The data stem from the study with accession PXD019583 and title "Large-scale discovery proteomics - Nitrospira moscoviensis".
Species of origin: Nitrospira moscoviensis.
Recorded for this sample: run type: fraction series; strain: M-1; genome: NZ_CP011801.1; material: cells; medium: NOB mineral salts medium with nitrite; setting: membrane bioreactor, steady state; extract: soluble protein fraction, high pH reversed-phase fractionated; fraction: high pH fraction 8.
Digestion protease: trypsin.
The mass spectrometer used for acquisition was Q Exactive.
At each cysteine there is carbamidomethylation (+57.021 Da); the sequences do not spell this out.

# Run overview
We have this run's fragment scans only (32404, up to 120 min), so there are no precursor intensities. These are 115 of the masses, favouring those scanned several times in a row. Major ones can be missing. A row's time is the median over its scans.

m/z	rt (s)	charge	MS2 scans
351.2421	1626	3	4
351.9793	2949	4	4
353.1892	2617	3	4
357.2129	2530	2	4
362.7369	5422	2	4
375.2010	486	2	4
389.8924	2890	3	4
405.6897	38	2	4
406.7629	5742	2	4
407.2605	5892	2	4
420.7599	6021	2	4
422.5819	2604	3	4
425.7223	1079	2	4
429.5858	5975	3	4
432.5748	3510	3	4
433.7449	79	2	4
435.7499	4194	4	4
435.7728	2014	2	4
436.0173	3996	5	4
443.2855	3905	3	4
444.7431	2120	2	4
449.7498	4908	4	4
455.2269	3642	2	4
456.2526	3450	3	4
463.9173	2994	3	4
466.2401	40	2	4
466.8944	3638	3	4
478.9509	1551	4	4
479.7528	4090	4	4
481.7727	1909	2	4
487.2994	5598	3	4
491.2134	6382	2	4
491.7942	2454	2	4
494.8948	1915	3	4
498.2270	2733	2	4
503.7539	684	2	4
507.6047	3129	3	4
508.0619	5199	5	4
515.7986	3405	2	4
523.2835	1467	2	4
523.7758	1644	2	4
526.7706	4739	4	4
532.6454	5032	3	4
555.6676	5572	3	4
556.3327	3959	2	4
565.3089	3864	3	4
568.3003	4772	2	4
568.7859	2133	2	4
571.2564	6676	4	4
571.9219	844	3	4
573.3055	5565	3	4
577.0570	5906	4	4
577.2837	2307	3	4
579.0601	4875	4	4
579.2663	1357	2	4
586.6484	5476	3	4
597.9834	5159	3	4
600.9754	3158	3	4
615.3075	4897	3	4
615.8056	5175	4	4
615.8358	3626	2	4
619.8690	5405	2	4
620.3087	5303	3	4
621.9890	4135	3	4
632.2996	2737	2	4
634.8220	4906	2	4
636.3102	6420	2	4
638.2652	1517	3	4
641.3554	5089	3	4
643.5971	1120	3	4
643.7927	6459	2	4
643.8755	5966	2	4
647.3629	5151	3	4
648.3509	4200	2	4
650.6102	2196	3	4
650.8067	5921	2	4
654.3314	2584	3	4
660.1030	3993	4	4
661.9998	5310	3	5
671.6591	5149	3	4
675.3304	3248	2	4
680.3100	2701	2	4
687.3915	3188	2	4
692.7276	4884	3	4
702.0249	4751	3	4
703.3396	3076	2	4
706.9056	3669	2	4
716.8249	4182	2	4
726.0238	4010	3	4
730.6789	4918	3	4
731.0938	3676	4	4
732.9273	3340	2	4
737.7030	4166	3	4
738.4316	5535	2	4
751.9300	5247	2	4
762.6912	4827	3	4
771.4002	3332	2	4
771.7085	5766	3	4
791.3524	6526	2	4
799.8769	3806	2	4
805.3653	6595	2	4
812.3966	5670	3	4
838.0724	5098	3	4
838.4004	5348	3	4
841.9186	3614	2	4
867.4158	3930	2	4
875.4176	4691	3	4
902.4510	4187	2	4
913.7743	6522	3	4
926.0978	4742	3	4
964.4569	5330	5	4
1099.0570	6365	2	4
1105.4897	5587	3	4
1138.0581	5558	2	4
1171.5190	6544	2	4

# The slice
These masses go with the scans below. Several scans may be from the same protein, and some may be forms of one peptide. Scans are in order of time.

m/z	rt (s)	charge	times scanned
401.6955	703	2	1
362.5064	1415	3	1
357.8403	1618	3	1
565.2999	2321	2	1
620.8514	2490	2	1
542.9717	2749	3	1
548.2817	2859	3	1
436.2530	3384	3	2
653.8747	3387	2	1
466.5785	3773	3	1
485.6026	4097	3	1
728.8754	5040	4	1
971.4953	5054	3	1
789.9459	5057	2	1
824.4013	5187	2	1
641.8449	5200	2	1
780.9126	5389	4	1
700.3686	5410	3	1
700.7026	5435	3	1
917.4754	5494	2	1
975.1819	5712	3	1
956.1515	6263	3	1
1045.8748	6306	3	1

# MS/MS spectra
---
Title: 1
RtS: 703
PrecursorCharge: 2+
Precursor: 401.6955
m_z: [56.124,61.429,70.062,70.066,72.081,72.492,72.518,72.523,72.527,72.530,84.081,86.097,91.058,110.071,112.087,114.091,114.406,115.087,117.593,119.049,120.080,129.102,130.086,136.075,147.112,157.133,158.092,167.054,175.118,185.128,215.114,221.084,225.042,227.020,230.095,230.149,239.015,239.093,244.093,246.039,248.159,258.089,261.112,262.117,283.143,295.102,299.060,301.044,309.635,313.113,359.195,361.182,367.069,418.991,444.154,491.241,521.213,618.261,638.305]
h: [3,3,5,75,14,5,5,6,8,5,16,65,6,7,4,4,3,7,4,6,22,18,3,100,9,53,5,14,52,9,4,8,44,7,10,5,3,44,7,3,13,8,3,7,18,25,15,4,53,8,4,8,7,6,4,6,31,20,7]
Peaks accounted for: {"imm. P": 70.07, "imm. L/I": 86.10, "imm. R-17": 112.09, "a(2)": 157.13, "y(1)-17": 158.09, "y(1)": 175.12, "b(2)": 185.13, "internal PC-28": 230.10, "internal PC": 258.09, "y(4)^2+": 261.11, "y(5)^2+": 309.64, "y(3)": 361.18, "internal PCAD": 444.15, "y(4)": 521.21, "y(5)": 618.26}
Hits: {"ALPCADR": "98%"}

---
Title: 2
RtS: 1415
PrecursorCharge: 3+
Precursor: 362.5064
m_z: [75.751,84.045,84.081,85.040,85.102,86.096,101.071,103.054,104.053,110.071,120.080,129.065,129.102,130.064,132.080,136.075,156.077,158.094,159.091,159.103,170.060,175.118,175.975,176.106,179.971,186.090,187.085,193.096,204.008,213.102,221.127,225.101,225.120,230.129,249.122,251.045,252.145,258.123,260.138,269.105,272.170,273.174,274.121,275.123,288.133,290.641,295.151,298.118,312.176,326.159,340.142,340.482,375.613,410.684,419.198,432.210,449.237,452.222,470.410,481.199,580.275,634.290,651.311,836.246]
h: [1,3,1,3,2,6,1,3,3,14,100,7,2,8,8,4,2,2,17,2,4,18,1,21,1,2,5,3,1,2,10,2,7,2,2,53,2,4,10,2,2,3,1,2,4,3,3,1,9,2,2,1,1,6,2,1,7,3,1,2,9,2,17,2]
Peaks accounted for: {"imm. M": 104.05, "imm. H": 110.07, "imm. F": 120.08, "y(1)-17": 158.09, "imm. W": 159.09, "y(1)": 175.12, "a(2)": 221.13, "y(3)^2+": 225.12, "internal WA-28": 230.13, "b(2)": 249.12, "internal WA": 258.12, "internal TW-28": 260.14, "internal MH": 269.11, "internal HH": 275.12, "internal TW": 288.13, "y(4)^2+": 290.64, "y(2)-17": 295.15, "y(2)": 312.18, "y(5)^2+": 326.16, "internal AMH": 340.14, "y(6)-17^2+": 410.68, "y(6)^2+": 419.20, "y(3)-17": 432.21, "y(3)": 449.24, "y(4)": 580.28, "y(5)-17": 634.29, "y(5)": 651.31}
Hits: {"FTWAMHHR": "99%"}

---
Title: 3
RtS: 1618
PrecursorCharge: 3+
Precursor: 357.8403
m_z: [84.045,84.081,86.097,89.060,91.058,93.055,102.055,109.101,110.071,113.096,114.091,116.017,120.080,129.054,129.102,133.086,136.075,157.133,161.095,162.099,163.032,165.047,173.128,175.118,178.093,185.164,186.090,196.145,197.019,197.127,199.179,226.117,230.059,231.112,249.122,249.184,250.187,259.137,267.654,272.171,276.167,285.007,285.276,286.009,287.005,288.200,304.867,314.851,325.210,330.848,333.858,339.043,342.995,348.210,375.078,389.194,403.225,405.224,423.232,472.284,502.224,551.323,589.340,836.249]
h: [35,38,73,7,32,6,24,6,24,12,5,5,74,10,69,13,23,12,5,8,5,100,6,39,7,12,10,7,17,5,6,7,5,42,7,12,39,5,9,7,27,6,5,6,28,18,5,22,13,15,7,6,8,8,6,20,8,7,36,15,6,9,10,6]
Peaks accounted for: {"imm. E-18": 84.05, "imm. K-17": 84.08, "a(1)": 102.06, "imm. F": 120.08, "y(1)": 175.12, "a(2)": 249.12, "y(2)-17": 259.14, "y(4)-17^2+": 267.65, "y(2)": 276.17, "y(6)-18^2+": 389.19, "y(3)-18": 405.22, "y(3)": 423.23, "y(4)": 551.32}
Hits: {"EFEDKFTR": "75%"}

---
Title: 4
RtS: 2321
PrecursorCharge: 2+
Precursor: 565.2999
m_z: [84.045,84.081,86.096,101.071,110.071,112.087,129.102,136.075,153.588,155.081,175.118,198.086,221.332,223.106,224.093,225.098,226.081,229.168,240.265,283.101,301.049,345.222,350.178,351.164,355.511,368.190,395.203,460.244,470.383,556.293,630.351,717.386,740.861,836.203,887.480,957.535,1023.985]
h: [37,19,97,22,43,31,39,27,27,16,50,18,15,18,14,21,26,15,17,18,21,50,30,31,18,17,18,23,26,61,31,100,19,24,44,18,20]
Peaks accounted for: {"imm. Q-17": 84.05, "imm. L/I": 86.10, "a(1)": 101.07, "imm. R-17": 112.09, "y(1)": 175.12, "b(2)-18": 225.10, "b(2)-17": 226.08, "b(3)-17": 283.10, "y(3)": 345.22, "b(4)-18": 395.20, "y(4)": 460.24, "precursor-18^2+": 556.29, "y(6)": 630.35, "y(7)": 717.39, "y(9)": 887.48}
Hits: {"QNGLSGLDVAR": "99%"}

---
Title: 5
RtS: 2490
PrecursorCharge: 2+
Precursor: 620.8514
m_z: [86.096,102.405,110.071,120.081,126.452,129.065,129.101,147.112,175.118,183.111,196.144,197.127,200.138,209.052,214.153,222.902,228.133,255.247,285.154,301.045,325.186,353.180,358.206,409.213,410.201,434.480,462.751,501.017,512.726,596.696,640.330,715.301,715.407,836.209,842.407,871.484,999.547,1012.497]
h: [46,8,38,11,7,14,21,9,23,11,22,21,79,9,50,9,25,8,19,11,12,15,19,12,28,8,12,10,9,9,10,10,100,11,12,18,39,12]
Peaks accounted for: {"imm. L/I": 86.10, "internal GA": 129.07, "y(1)": 175.12, "internal VP": 197.13, "a(2)": 214.15, "internal AGV": 228.13, "internal GAGV": 285.15, "internal AGVP": 325.19, "b(4)-17": 353.18, "y(7)^2+": 358.21, "b(5)-18": 409.21, "b(5)-17": 410.20, "y(7)": 715.41, "y(9)": 871.48, "y(11)": 999.55}
Hits: {"QIGAGVPGAITTR": "90%"}

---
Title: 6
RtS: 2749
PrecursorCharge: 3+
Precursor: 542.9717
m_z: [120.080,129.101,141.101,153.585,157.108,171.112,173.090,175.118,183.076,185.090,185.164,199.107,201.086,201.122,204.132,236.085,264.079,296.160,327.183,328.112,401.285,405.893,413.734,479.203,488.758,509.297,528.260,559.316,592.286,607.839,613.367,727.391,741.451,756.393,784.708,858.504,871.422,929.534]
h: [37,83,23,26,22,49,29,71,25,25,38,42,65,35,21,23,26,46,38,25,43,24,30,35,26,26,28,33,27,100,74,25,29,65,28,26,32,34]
Peaks accounted for: {"y(1)-18": 157.11, "a(2)": 173.09, "y(1)": 175.12, "b(2)-18": 183.08, "b(2)": 201.09, "b(3)-18": 296.16, "y(3)": 401.29, "y(10)^2+": 559.32, "y(11)^2+": 607.84, "y(5)": 613.37, "y(6)": 741.45, "y(8)": 929.53}
Hits: {"EAIVPTSSTKPDLLR": "99%"}

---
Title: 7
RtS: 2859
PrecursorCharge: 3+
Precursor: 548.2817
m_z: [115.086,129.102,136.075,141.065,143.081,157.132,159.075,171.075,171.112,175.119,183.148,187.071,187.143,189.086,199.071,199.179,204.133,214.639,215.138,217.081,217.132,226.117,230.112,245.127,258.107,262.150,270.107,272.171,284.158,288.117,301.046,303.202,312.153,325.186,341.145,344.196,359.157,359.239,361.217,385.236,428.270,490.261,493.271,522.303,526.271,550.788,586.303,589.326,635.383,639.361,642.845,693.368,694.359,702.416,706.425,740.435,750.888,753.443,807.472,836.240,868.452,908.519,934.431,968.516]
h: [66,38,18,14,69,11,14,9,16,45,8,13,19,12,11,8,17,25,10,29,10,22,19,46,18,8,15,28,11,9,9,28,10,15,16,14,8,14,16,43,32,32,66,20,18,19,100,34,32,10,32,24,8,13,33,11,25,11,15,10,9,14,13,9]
Peaks accounted for: {"a(2)": 115.09, "b(2)": 143.08, "internal AD-28": 159.08, "y(1)": 175.12, "internal AD": 187.07, "internal TI-28": 187.14, "internal DT-28": 189.09, "internal DT-18": 199.07, "y(3)^2+": 214.64, "internal TI": 215.14, "internal DT": 217.08, "a(3)": 230.11, "b(3)": 258.11, "internal ADT-18": 270.11, "y(2)": 272.17, "internal ADT": 288.12, "b(4)-18": 341.15, "b(4)": 359.16, "y(6)^2+": 385.24, "y(3)": 428.27, "y(8)^2+": 493.27, "y(4)-17": 526.27, "y(9)^2+": 550.79, "y(10)^2+": 586.30, "y(5)-17": 639.36, "y(11)^2+": 642.85, "y(12)^2+": 693.37, "y(13)^2+": 750.89, "y(8)-17": 968.52}
Hits: {"AADTIADTDLIDRPR": "99%"}

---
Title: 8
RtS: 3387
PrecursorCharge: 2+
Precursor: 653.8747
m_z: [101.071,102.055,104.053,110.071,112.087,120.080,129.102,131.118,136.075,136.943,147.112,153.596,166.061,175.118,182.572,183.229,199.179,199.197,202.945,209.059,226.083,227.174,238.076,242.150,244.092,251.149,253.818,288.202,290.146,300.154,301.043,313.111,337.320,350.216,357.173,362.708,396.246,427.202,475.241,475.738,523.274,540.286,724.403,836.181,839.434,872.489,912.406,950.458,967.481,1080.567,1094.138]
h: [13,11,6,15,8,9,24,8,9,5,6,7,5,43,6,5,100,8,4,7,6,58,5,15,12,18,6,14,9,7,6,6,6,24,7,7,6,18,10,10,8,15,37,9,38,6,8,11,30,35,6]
Peaks accounted for: {"imm. Q": 101.07, "imm. H": 110.07, "imm. R-17": 112.09, "y(1)": 175.12, "a(2)": 199.18, "b(2)": 227.17, "internal IQ": 242.15, "internal QD": 244.09, "internal LH": 251.15, "y(2)": 290.15, "internal DAL": 300.15, "internal IQD": 357.17, "y(6)^2+": 362.71, "y(3)": 427.20, "y(8)-18^2+": 475.24, "y(8)-17^2+": 475.74, "y(4)": 540.29, "y(6)": 724.40, "y(7)": 839.43, "y(8)-17": 950.46, "y(8)": 967.48, "y(9)": 1080.57}
Hits: {"LIIQDALLHDR": "99%"}

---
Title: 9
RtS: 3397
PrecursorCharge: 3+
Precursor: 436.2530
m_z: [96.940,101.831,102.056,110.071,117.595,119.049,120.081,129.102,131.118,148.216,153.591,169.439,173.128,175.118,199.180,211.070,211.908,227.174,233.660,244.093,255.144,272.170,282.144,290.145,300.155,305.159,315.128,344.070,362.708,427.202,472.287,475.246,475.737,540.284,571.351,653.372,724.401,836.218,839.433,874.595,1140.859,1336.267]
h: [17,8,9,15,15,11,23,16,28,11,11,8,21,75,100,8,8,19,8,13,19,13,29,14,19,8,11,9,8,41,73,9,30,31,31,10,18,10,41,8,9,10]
Same neutral mass as scan 8, in a different charge state and at about the same time. Shared peaks include that scan's b(2), y(1), y(2), y(3), y(4), y(6), y(6)^2+ and y(7).
Peaks accounted for: {"imm. H": 110.07, "y(1)": 175.12, "a(2)": 199.18, "b(2)": 227.17, "internal QD": 244.09, "y(2)": 290.15, "internal DAL": 300.16, "internal QDA": 315.13, "y(6)^2+": 362.71, "y(3)": 427.20, "y(8)-18^2+": 475.25, "y(8)-17^2+": 475.74, "y(4)": 540.28, "y(5)": 653.37, "y(6)": 724.40, "y(7)": 839.43}
Hits: {"LIIQDALLHDR": "99%"}

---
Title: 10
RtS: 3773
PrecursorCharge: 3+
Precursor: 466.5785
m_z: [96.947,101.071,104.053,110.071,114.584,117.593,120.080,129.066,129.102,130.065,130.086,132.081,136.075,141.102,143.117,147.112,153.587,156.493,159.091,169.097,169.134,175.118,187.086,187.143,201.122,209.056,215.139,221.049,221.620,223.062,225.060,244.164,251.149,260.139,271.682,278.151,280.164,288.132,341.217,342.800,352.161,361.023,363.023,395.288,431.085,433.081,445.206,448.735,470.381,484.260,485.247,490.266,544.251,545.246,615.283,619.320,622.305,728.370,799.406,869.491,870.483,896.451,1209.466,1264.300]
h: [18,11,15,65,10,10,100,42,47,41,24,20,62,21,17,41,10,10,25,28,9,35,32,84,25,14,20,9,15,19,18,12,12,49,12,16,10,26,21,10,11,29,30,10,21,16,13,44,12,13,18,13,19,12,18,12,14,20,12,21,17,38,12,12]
Peaks accounted for: {"imm. M": 104.05, "imm. H": 110.07, "y(1)-18": 129.10, "y(1)-17": 130.09, "y(1)": 147.11, "imm. W": 159.09, "a(2)": 260.14, "y(2)": 278.15, "b(2)": 288.13, "y(8)^2+": 448.74, "y(4)": 544.25, "y(5)": 615.28, "y(6)": 728.37, "y(7)": 799.41, "y(8)": 896.45}
Hits: {"TWTIPALAHEMK": "99%"}

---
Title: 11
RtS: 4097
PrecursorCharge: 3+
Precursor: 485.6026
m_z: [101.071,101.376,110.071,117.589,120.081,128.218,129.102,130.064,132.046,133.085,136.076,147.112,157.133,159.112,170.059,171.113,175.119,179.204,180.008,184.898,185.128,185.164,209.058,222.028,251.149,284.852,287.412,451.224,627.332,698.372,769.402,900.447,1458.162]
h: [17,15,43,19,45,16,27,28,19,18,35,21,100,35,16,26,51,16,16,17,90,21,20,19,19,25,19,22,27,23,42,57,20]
Peaks accounted for: {"imm. H": 110.07, "a(2)": 157.13, "y(1)": 175.12, "b(2)": 185.13, "y(5)": 627.33, "y(6)": 698.37, "y(7)": 769.40, "y(8)": 900.45}
Hits: {"LAALSVMAAHMALR": "90%"}

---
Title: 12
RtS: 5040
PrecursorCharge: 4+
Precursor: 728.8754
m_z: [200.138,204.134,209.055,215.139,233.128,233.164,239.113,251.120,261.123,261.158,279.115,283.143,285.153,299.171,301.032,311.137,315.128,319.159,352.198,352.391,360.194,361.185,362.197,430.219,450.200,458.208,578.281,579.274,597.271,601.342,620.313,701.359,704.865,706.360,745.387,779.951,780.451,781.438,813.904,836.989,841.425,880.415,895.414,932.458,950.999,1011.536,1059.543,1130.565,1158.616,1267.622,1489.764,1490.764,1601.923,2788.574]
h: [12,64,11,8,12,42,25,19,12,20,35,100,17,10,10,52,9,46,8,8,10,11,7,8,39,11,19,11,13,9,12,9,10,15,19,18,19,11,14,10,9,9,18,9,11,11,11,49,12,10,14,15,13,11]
Peaks accounted for: {"y(2)": 261.16, "a(2)": 283.14, "b(2)": 311.14, "y(3)": 362.20, "a(3)": 430.22, "b(3)": 458.21, "y(5)": 578.28, "y(6)": 706.36, "y(13)^2+": 745.39, "y(14)^2+": 813.90, "y(9)-18": 1059.54, "b(20)-18^2+": 1158.62, "b(11)-18": 1267.62, "y(13)": 1489.76, "y(13) isotope": 1490.76}
Hits: {"FYFLAGPYVLNHPTTIEEIKSETNK at M+1": "90%"}

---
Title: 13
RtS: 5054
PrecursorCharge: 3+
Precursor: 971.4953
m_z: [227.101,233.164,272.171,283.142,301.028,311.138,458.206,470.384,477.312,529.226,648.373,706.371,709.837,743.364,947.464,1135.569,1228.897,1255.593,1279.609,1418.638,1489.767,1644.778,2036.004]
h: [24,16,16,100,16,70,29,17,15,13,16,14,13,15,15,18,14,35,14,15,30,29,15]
Peaks accounted for: {"a(2)": 283.14, "b(2)": 311.14, "b(3)": 458.21, "y(6)": 706.37, "y(13)": 1489.77}
Hits: {"FYFLAGPYVLNHPTTIEEIKSETNK at M+1": "60%"}

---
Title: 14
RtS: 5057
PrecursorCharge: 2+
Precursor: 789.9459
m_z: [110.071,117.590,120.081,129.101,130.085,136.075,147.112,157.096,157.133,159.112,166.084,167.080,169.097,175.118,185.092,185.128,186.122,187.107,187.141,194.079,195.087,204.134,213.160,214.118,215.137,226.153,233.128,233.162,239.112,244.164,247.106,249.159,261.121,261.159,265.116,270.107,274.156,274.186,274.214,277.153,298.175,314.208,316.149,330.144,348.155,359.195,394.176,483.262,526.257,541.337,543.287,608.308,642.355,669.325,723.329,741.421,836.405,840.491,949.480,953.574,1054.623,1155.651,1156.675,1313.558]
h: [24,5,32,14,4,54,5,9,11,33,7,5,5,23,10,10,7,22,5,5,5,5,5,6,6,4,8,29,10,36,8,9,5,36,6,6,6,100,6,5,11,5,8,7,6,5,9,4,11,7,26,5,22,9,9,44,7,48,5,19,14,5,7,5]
Peaks accounted for: {"imm. F": 120.08, "imm. Y": 136.08, "y(1)": 175.12, "internal TL-28": 187.14, "internal LV": 213.16, "internal TL": 215.14, "a(2)": 233.16, "internal YT-18": 247.11, "b(2)": 261.16, "internal YT": 265.12, "internal PGD": 270.11, "y(2)": 274.19, "internal TLV": 314.21, "y(5)-17": 526.26, "y(5)": 543.29, "b(5)-18": 608.31, "y(6)": 642.36, "y(7)": 741.42, "y(8)": 840.49, "y(9)": 953.57, "y(10)": 1054.62}
Hits: {"LFYTTLVVVPGDVR": "99%"}

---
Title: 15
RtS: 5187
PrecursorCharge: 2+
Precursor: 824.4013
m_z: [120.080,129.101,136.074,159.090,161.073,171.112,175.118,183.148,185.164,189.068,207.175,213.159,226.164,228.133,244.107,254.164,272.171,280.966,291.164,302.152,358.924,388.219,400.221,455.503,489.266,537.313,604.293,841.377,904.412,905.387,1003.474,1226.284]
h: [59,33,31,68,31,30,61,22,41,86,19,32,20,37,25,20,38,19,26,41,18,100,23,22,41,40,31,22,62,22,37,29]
Peaks accounted for: {"y(1)-18": 129.10, "imm. W": 159.09, "a(2)": 161.07, "internal LV-28": 185.16, "b(2)": 189.07, "internal LV": 213.16, "internal GW": 244.11, "y(3)": 291.16, "b(3)": 302.15, "y(4)": 388.22, "y(5)": 489.27, "y(6)": 604.29, "y(9)": 904.41, "y(10)": 1003.47}
Hits: {"GMLVGWVGGWDTPSGK at M+1": "99%"}

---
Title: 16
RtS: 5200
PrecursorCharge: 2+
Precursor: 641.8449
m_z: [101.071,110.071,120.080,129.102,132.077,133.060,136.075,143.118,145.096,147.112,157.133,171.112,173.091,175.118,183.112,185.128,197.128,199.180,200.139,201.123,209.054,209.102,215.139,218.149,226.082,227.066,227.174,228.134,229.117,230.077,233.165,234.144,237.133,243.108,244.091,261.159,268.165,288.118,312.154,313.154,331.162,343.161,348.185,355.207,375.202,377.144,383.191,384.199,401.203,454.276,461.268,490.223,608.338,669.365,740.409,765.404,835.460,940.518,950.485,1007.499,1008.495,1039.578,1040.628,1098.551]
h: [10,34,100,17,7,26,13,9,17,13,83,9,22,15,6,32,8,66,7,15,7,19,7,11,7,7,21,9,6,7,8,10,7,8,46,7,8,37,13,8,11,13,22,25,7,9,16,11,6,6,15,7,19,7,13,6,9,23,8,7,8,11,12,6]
Peaks accounted for: {"imm. F": 120.08, "y(1)-18": 129.10, "y(1)": 147.11, "a(2)": 157.13, "b(2)": 185.13, "y(2)": 234.14, "y(3)-17": 331.16, "y(3)": 348.19, "internal NLF": 375.20, "internal FDN": 377.14, "y(4)": 461.27, "internal LFDN": 490.22, "y(5)": 608.34, "y(7)": 835.46, "y(8)": 950.49}
Hits: {"ALFDNLFLNSK at M+1": "90%"}
Looks chimeric with: DQVSLAYLFAR, 2+, precursor 641.84. Ions: y(1) 175.12, b(2) 244.09, b(3) 343.16, y(5) 669.37, y(6) 740.41, y(8) 940.52

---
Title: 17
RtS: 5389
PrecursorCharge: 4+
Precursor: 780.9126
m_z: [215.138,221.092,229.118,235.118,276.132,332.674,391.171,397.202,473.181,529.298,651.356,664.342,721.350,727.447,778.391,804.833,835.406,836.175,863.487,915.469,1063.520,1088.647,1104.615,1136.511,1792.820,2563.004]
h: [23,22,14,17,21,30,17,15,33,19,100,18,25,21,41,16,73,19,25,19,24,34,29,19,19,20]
Peaks accounted for: {"b(2)": 215.14, "y(6)^2+": 332.67, "b(5)": 529.30, "y(6)": 664.34, "y(8)": 778.39, "y(9)": 835.41, "y(11)": 1063.52}
Hits: {"TLDKAPAIAAQVDLHGAASLLDLGGGPGTYAR at M+1": "55%", "TLDKAPAIAAQ[+0.9840]VDLHGAASLLDLGGGPGTYAR": "5%"}
The extra dalton could be deamidation or an isotope peak.

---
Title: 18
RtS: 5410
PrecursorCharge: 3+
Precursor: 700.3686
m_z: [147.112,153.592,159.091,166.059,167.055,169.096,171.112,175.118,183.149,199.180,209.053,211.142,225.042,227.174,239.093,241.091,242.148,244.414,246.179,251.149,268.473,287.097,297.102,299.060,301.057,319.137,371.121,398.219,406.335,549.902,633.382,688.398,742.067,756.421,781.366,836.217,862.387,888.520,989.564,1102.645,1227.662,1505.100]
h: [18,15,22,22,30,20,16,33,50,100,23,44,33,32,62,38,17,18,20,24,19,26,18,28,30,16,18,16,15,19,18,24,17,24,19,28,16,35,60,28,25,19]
Peaks accounted for: {"y(1)": 147.11, "a(2)": 199.18, "b(2)": 227.17, "y(2)": 246.18, "internal NDG": 287.10, "internal IHF": 398.22, "y(6)": 756.42, "y(8)-17": 989.56}
Hits: {"IINDGFNVYGIHFYSIVK": "40%"}

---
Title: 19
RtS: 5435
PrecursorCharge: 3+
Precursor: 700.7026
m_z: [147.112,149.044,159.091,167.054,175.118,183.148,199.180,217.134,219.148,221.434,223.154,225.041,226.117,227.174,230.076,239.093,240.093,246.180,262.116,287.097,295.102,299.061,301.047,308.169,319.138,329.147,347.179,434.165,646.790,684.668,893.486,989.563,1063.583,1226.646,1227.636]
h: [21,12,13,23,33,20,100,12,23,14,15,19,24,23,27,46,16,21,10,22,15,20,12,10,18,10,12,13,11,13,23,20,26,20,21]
Peaks accounted for: {"y(1)": 147.11, "a(2)": 199.18, "b(2)": 227.17, "y(2)": 246.18, "internal NDG": 287.10, "internal GIH": 308.17, "internal GFN": 319.14, "internal NDGF": 434.17, "y(7)": 893.49, "y(9)": 1063.58, "y(10)": 1226.65}
Hits: {"IINDGFNVYGIHFYSIVK at M+1": "90%"}

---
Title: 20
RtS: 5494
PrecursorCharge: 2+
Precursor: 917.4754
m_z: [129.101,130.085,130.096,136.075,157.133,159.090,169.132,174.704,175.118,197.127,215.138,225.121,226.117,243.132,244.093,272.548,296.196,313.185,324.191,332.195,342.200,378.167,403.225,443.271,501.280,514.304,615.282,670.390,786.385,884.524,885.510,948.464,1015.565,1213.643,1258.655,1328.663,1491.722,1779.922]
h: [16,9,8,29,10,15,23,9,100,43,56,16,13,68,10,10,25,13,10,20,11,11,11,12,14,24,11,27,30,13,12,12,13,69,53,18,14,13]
Peaks accounted for: {"imm. Y": 136.08, "y(1)": 175.12, "a(2)": 215.14, "b(2)-18": 225.12, "b(2)": 243.13, "b(3)-18": 324.19, "b(3)": 342.20, "y(3)": 403.23, "y(6)": 670.39, "y(8)": 884.52, "y(9)": 1015.57, "y(11)": 1213.64, "y(12)": 1328.66, "y(13)": 1491.72}
Hits: {"ELVYDPTMLTPAVLDR at M+1": "99%"}

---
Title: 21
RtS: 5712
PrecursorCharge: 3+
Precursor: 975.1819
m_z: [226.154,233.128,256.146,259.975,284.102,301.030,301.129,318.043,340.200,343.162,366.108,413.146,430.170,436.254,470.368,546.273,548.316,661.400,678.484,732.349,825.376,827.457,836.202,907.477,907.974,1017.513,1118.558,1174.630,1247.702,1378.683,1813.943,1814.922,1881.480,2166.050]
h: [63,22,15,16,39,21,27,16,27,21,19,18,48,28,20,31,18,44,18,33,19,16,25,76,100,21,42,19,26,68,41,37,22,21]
Peaks accounted for: {"internal PK": 226.15, "b(2)-17": 284.10, "b(2)": 301.13, "internal NEV": 343.16, "b(3)-17": 413.15, "b(3)": 430.17, "internal PPAGL": 436.25, "y(4)": 546.27, "internal PKPPAG": 548.32, "y(5)": 732.35, "y(16)^2+": 907.48, "y(16)^2+ isotope": 907.97, "y(8)": 1017.51, "y(9)": 1118.56, "y(11)": 1378.68, "y(16)": 1813.94}
Hits: {"WNEVLELPKPPAGLPYTTAIWHYAR at M+1": "90%"}

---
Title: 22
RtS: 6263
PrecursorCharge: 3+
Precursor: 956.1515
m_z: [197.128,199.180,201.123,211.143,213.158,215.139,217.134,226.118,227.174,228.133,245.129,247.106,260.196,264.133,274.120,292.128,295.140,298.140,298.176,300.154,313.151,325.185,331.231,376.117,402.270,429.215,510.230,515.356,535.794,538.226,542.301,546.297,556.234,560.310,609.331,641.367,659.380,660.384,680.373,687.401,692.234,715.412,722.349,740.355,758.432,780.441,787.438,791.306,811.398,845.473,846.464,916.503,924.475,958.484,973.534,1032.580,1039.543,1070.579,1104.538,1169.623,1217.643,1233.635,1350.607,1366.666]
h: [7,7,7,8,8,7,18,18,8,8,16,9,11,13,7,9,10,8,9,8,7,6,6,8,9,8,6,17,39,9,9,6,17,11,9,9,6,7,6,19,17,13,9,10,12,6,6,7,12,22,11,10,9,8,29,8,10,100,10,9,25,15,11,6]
Peaks accounted for: {"internal TL-18": 197.13, "internal LS": 201.12, "internal LV": 213.16, "internal TL": 215.14, "a(2)": 217.13, "internal PGA": 226.12, "internal VQ": 228.13, "b(2)": 245.13, "y(2)": 260.20, "internal DLA": 300.15, "internal PGAS": 313.15, "y(3)": 331.23, "internal EMD": 376.12, "y(4)": 402.27, "b(4)-18": 429.22, "y(5)": 515.36, "y(12)^2+": 535.79, "b(5)-18": 542.30, "b(5)": 560.31, "y(13)^2+": 609.33, "b(6)-18": 641.37, "b(6)": 659.38, "y(7)": 687.40, "y(8)": 758.43, "b(7)": 787.44, "y(9)": 845.47, "y(10)": 916.50, "b(9)-17": 958.48, "y(11)": 973.53, "y(12)": 1070.58, "b(10)": 1104.54, "y(13)": 1217.64, "b(12)": 1350.61}
Hits: {"LMTTLVQGMEMDLSVFPGASAGDLAALK": "99%"}

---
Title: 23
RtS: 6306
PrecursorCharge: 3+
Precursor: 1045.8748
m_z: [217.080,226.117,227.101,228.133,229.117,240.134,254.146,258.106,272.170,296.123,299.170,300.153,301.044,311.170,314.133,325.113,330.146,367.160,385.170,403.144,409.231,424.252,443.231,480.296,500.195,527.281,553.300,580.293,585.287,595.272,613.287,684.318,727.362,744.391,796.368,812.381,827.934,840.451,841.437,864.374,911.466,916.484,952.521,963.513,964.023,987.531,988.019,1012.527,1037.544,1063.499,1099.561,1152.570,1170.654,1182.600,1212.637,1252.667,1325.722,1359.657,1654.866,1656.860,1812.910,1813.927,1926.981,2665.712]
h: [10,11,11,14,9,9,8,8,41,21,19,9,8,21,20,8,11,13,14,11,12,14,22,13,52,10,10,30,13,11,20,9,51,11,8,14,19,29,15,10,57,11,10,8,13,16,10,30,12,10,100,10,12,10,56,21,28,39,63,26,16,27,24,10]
Peaks accounted for: {"internal SE": 217.08, "internal EP": 227.10, "internal QV": 228.13, "internal DI": 229.12, "y(2)": 272.17, "internal EPS-18": 296.12, "internal AQV": 299.17, "b(3)": 300.15, "internal EPS": 314.13, "internal PTM": 330.15, "internal PSEA": 385.17, "internal SEAD": 403.14, "y(3)": 409.23, "internal PTML": 443.23, "internal PSEAD": 500.20, "y(5)": 580.29, "a(6)": 585.29, "b(6)-18": 595.27, "b(6)": 613.29, "b(7)": 684.32, "y(6)": 727.36, "y(15)^2+": 827.93, "y(7)": 840.45, "y(18)^2+": 963.51, "y(9)": 1012.53, "y(10)": 1099.56, "y(11)": 1212.64, "y(12)": 1325.72, "y(15)": 1654.87, "y(17)": 1812.91, "y(17) isotope": 1813.93}
Hits: {"GLEPSEADIAQVLGTPTMLISTAIFGNHPR": "99%"}

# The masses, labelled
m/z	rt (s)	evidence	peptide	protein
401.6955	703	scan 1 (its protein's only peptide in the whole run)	ALPCADR	Tetratricopeptide repeat protein (A0A0K2G6J2) (rests on one peptide)
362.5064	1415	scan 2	FTWAMHHR	O-methyltransferase, family 2:Generic methyltransferase (A0A0K2G9Y2)
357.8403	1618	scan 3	EFEDKFTR (uncertain)	Glycosyltransferase 2-like domain-containing protein (A0A0K2GG19), if the peptide is right
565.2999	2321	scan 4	QNGLSGLDVAR	Glycosyltransferase 2-like domain-containing protein (A0A0K2GG19)
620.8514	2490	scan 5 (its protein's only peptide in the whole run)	QIGAGVPGAITTR	dat (rests on one peptide)
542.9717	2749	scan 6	EAIVPTSSTKPDLLR	Farnesyl-diphosphate farnesyltransferase (A0A0K2G9E9)
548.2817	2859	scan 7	AADTIADTDLIDRPR	Farnesyl-diphosphate farnesyltransferase (A0A0K2G9E9)
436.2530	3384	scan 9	LIIQDALLHDR	O-methyltransferase, family 2:Generic methyltransferase (A0A0K2G9Y2)
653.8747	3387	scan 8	LIIQDALLHDR	O-methyltransferase, family 2:Generic methyltransferase (A0A0K2G9Y2)
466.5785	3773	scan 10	TWTIPALAHEMK	O-methyltransferase, family 2:Generic methyltransferase (A0A0K2G9Y2)
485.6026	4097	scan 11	LAALSVMAAHMALR	Uncharacterized protein (A0A0K2GDL8)
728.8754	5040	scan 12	FYFLAGPYVLNHPTTIEEIKSETNK at M+1	Glycosyltransferase 2-like domain-containing protein (A0A0K2GG19)
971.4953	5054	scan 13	FYFLAGPYVLNHPTTIEEIKSETNK at M+1 (uncertain)	Glycosyltransferase 2-like domain-containing protein (A0A0K2GG19), if the peptide is right
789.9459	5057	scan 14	LFYTTLVVVPGDVR	Farnesyl-diphosphate farnesyltransferase (A0A0K2G9E9)
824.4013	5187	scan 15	GMLVGWVGGWDTPSGK at M+1	Glycosyltransferase 2-like domain-containing protein (A0A0K2GG19)
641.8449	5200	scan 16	ALFDNLFLNSK at M+1	rpoB
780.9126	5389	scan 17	TLDKAPAIAAQVDLHGAASLLDLGGGPGTYAR at M+1 (uncertain)	O-methyltransferase, family 2:Generic methyltransferase (A0A0K2G9Y2), if the peptide is right
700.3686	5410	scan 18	IINDGFNVYGIHFYSIVK (only a guess)	Glycosyltransferase 2-like domain-containing protein (A0A0K2GG19), if the peptide is right
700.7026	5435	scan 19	IINDGFNVYGIHFYSIVK at M+1	Glycosyltransferase 2-like domain-containing protein (A0A0K2GG19)
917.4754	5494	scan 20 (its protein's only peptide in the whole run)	ELVYDPTMLTPAVLDR at M+1	Putative 2-hydroxy-6-ketonona-2,4-dienedioate hydrolase (A0A0K2G9B0) (rests on one peptide)
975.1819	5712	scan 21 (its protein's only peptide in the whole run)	WNEVLELPKPPAGLPYTTAIWHYAR at M+1	Tetratricopeptide repeat protein (A0A0K2G6J2) (rests on one peptide)
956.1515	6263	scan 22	LMTTLVQGMEMDLSVFPGASAGDLAALK	Farnesyl-diphosphate farnesyltransferase (A0A0K2G9E9)
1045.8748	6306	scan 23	GLEPSEADIAQVLGTPTMLISTAIFGNHPR	Uncharacterized protein (A0A0K2GDL8)

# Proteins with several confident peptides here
- Scans 1 and 21: 2 peptides of Tetratricopeptide repeat protein (NITMOv2_0020, A0A0K2G6J2). These scans cover residues 249-255 and 371-395 of its 558 residues.
- Scans 2, 8, 9 and 10: 3 peptides of O-methyltransferase, family 2:Generic methyltransferase (NITMOv2_1322, A0A0K2G9Y2). These scans cover residues 40-51, 136-143 and 261-271 of its 355 residues. Scan 17 may belong here too.
- Scans 4, 12, 15 and 19: 4 peptides of Glycosyltransferase 2-like domain-containing protein (NITMOv2_3499, A0A0K2GG19). These scans cover residues 169-179, 203-227, 231-248 and 273-288 of its 338 residues. Scans 3, 13 and 18 may belong here too.
- Scans 6, 7, 14 and 22: 4 peptides of Farnesyl-diphosphate farnesyltransferase (NITMOv2_1134, A0A0K2G9E9). These scans cover residues 4-18, 27-40, 52-66 and 132-159 of its 352 residues.
- Scans 11 and 23: 2 peptides of Uncharacterized protein (NITMOv2_2526, A0A0K2GDL8). These scans cover residues 76-119 of its 199 residues.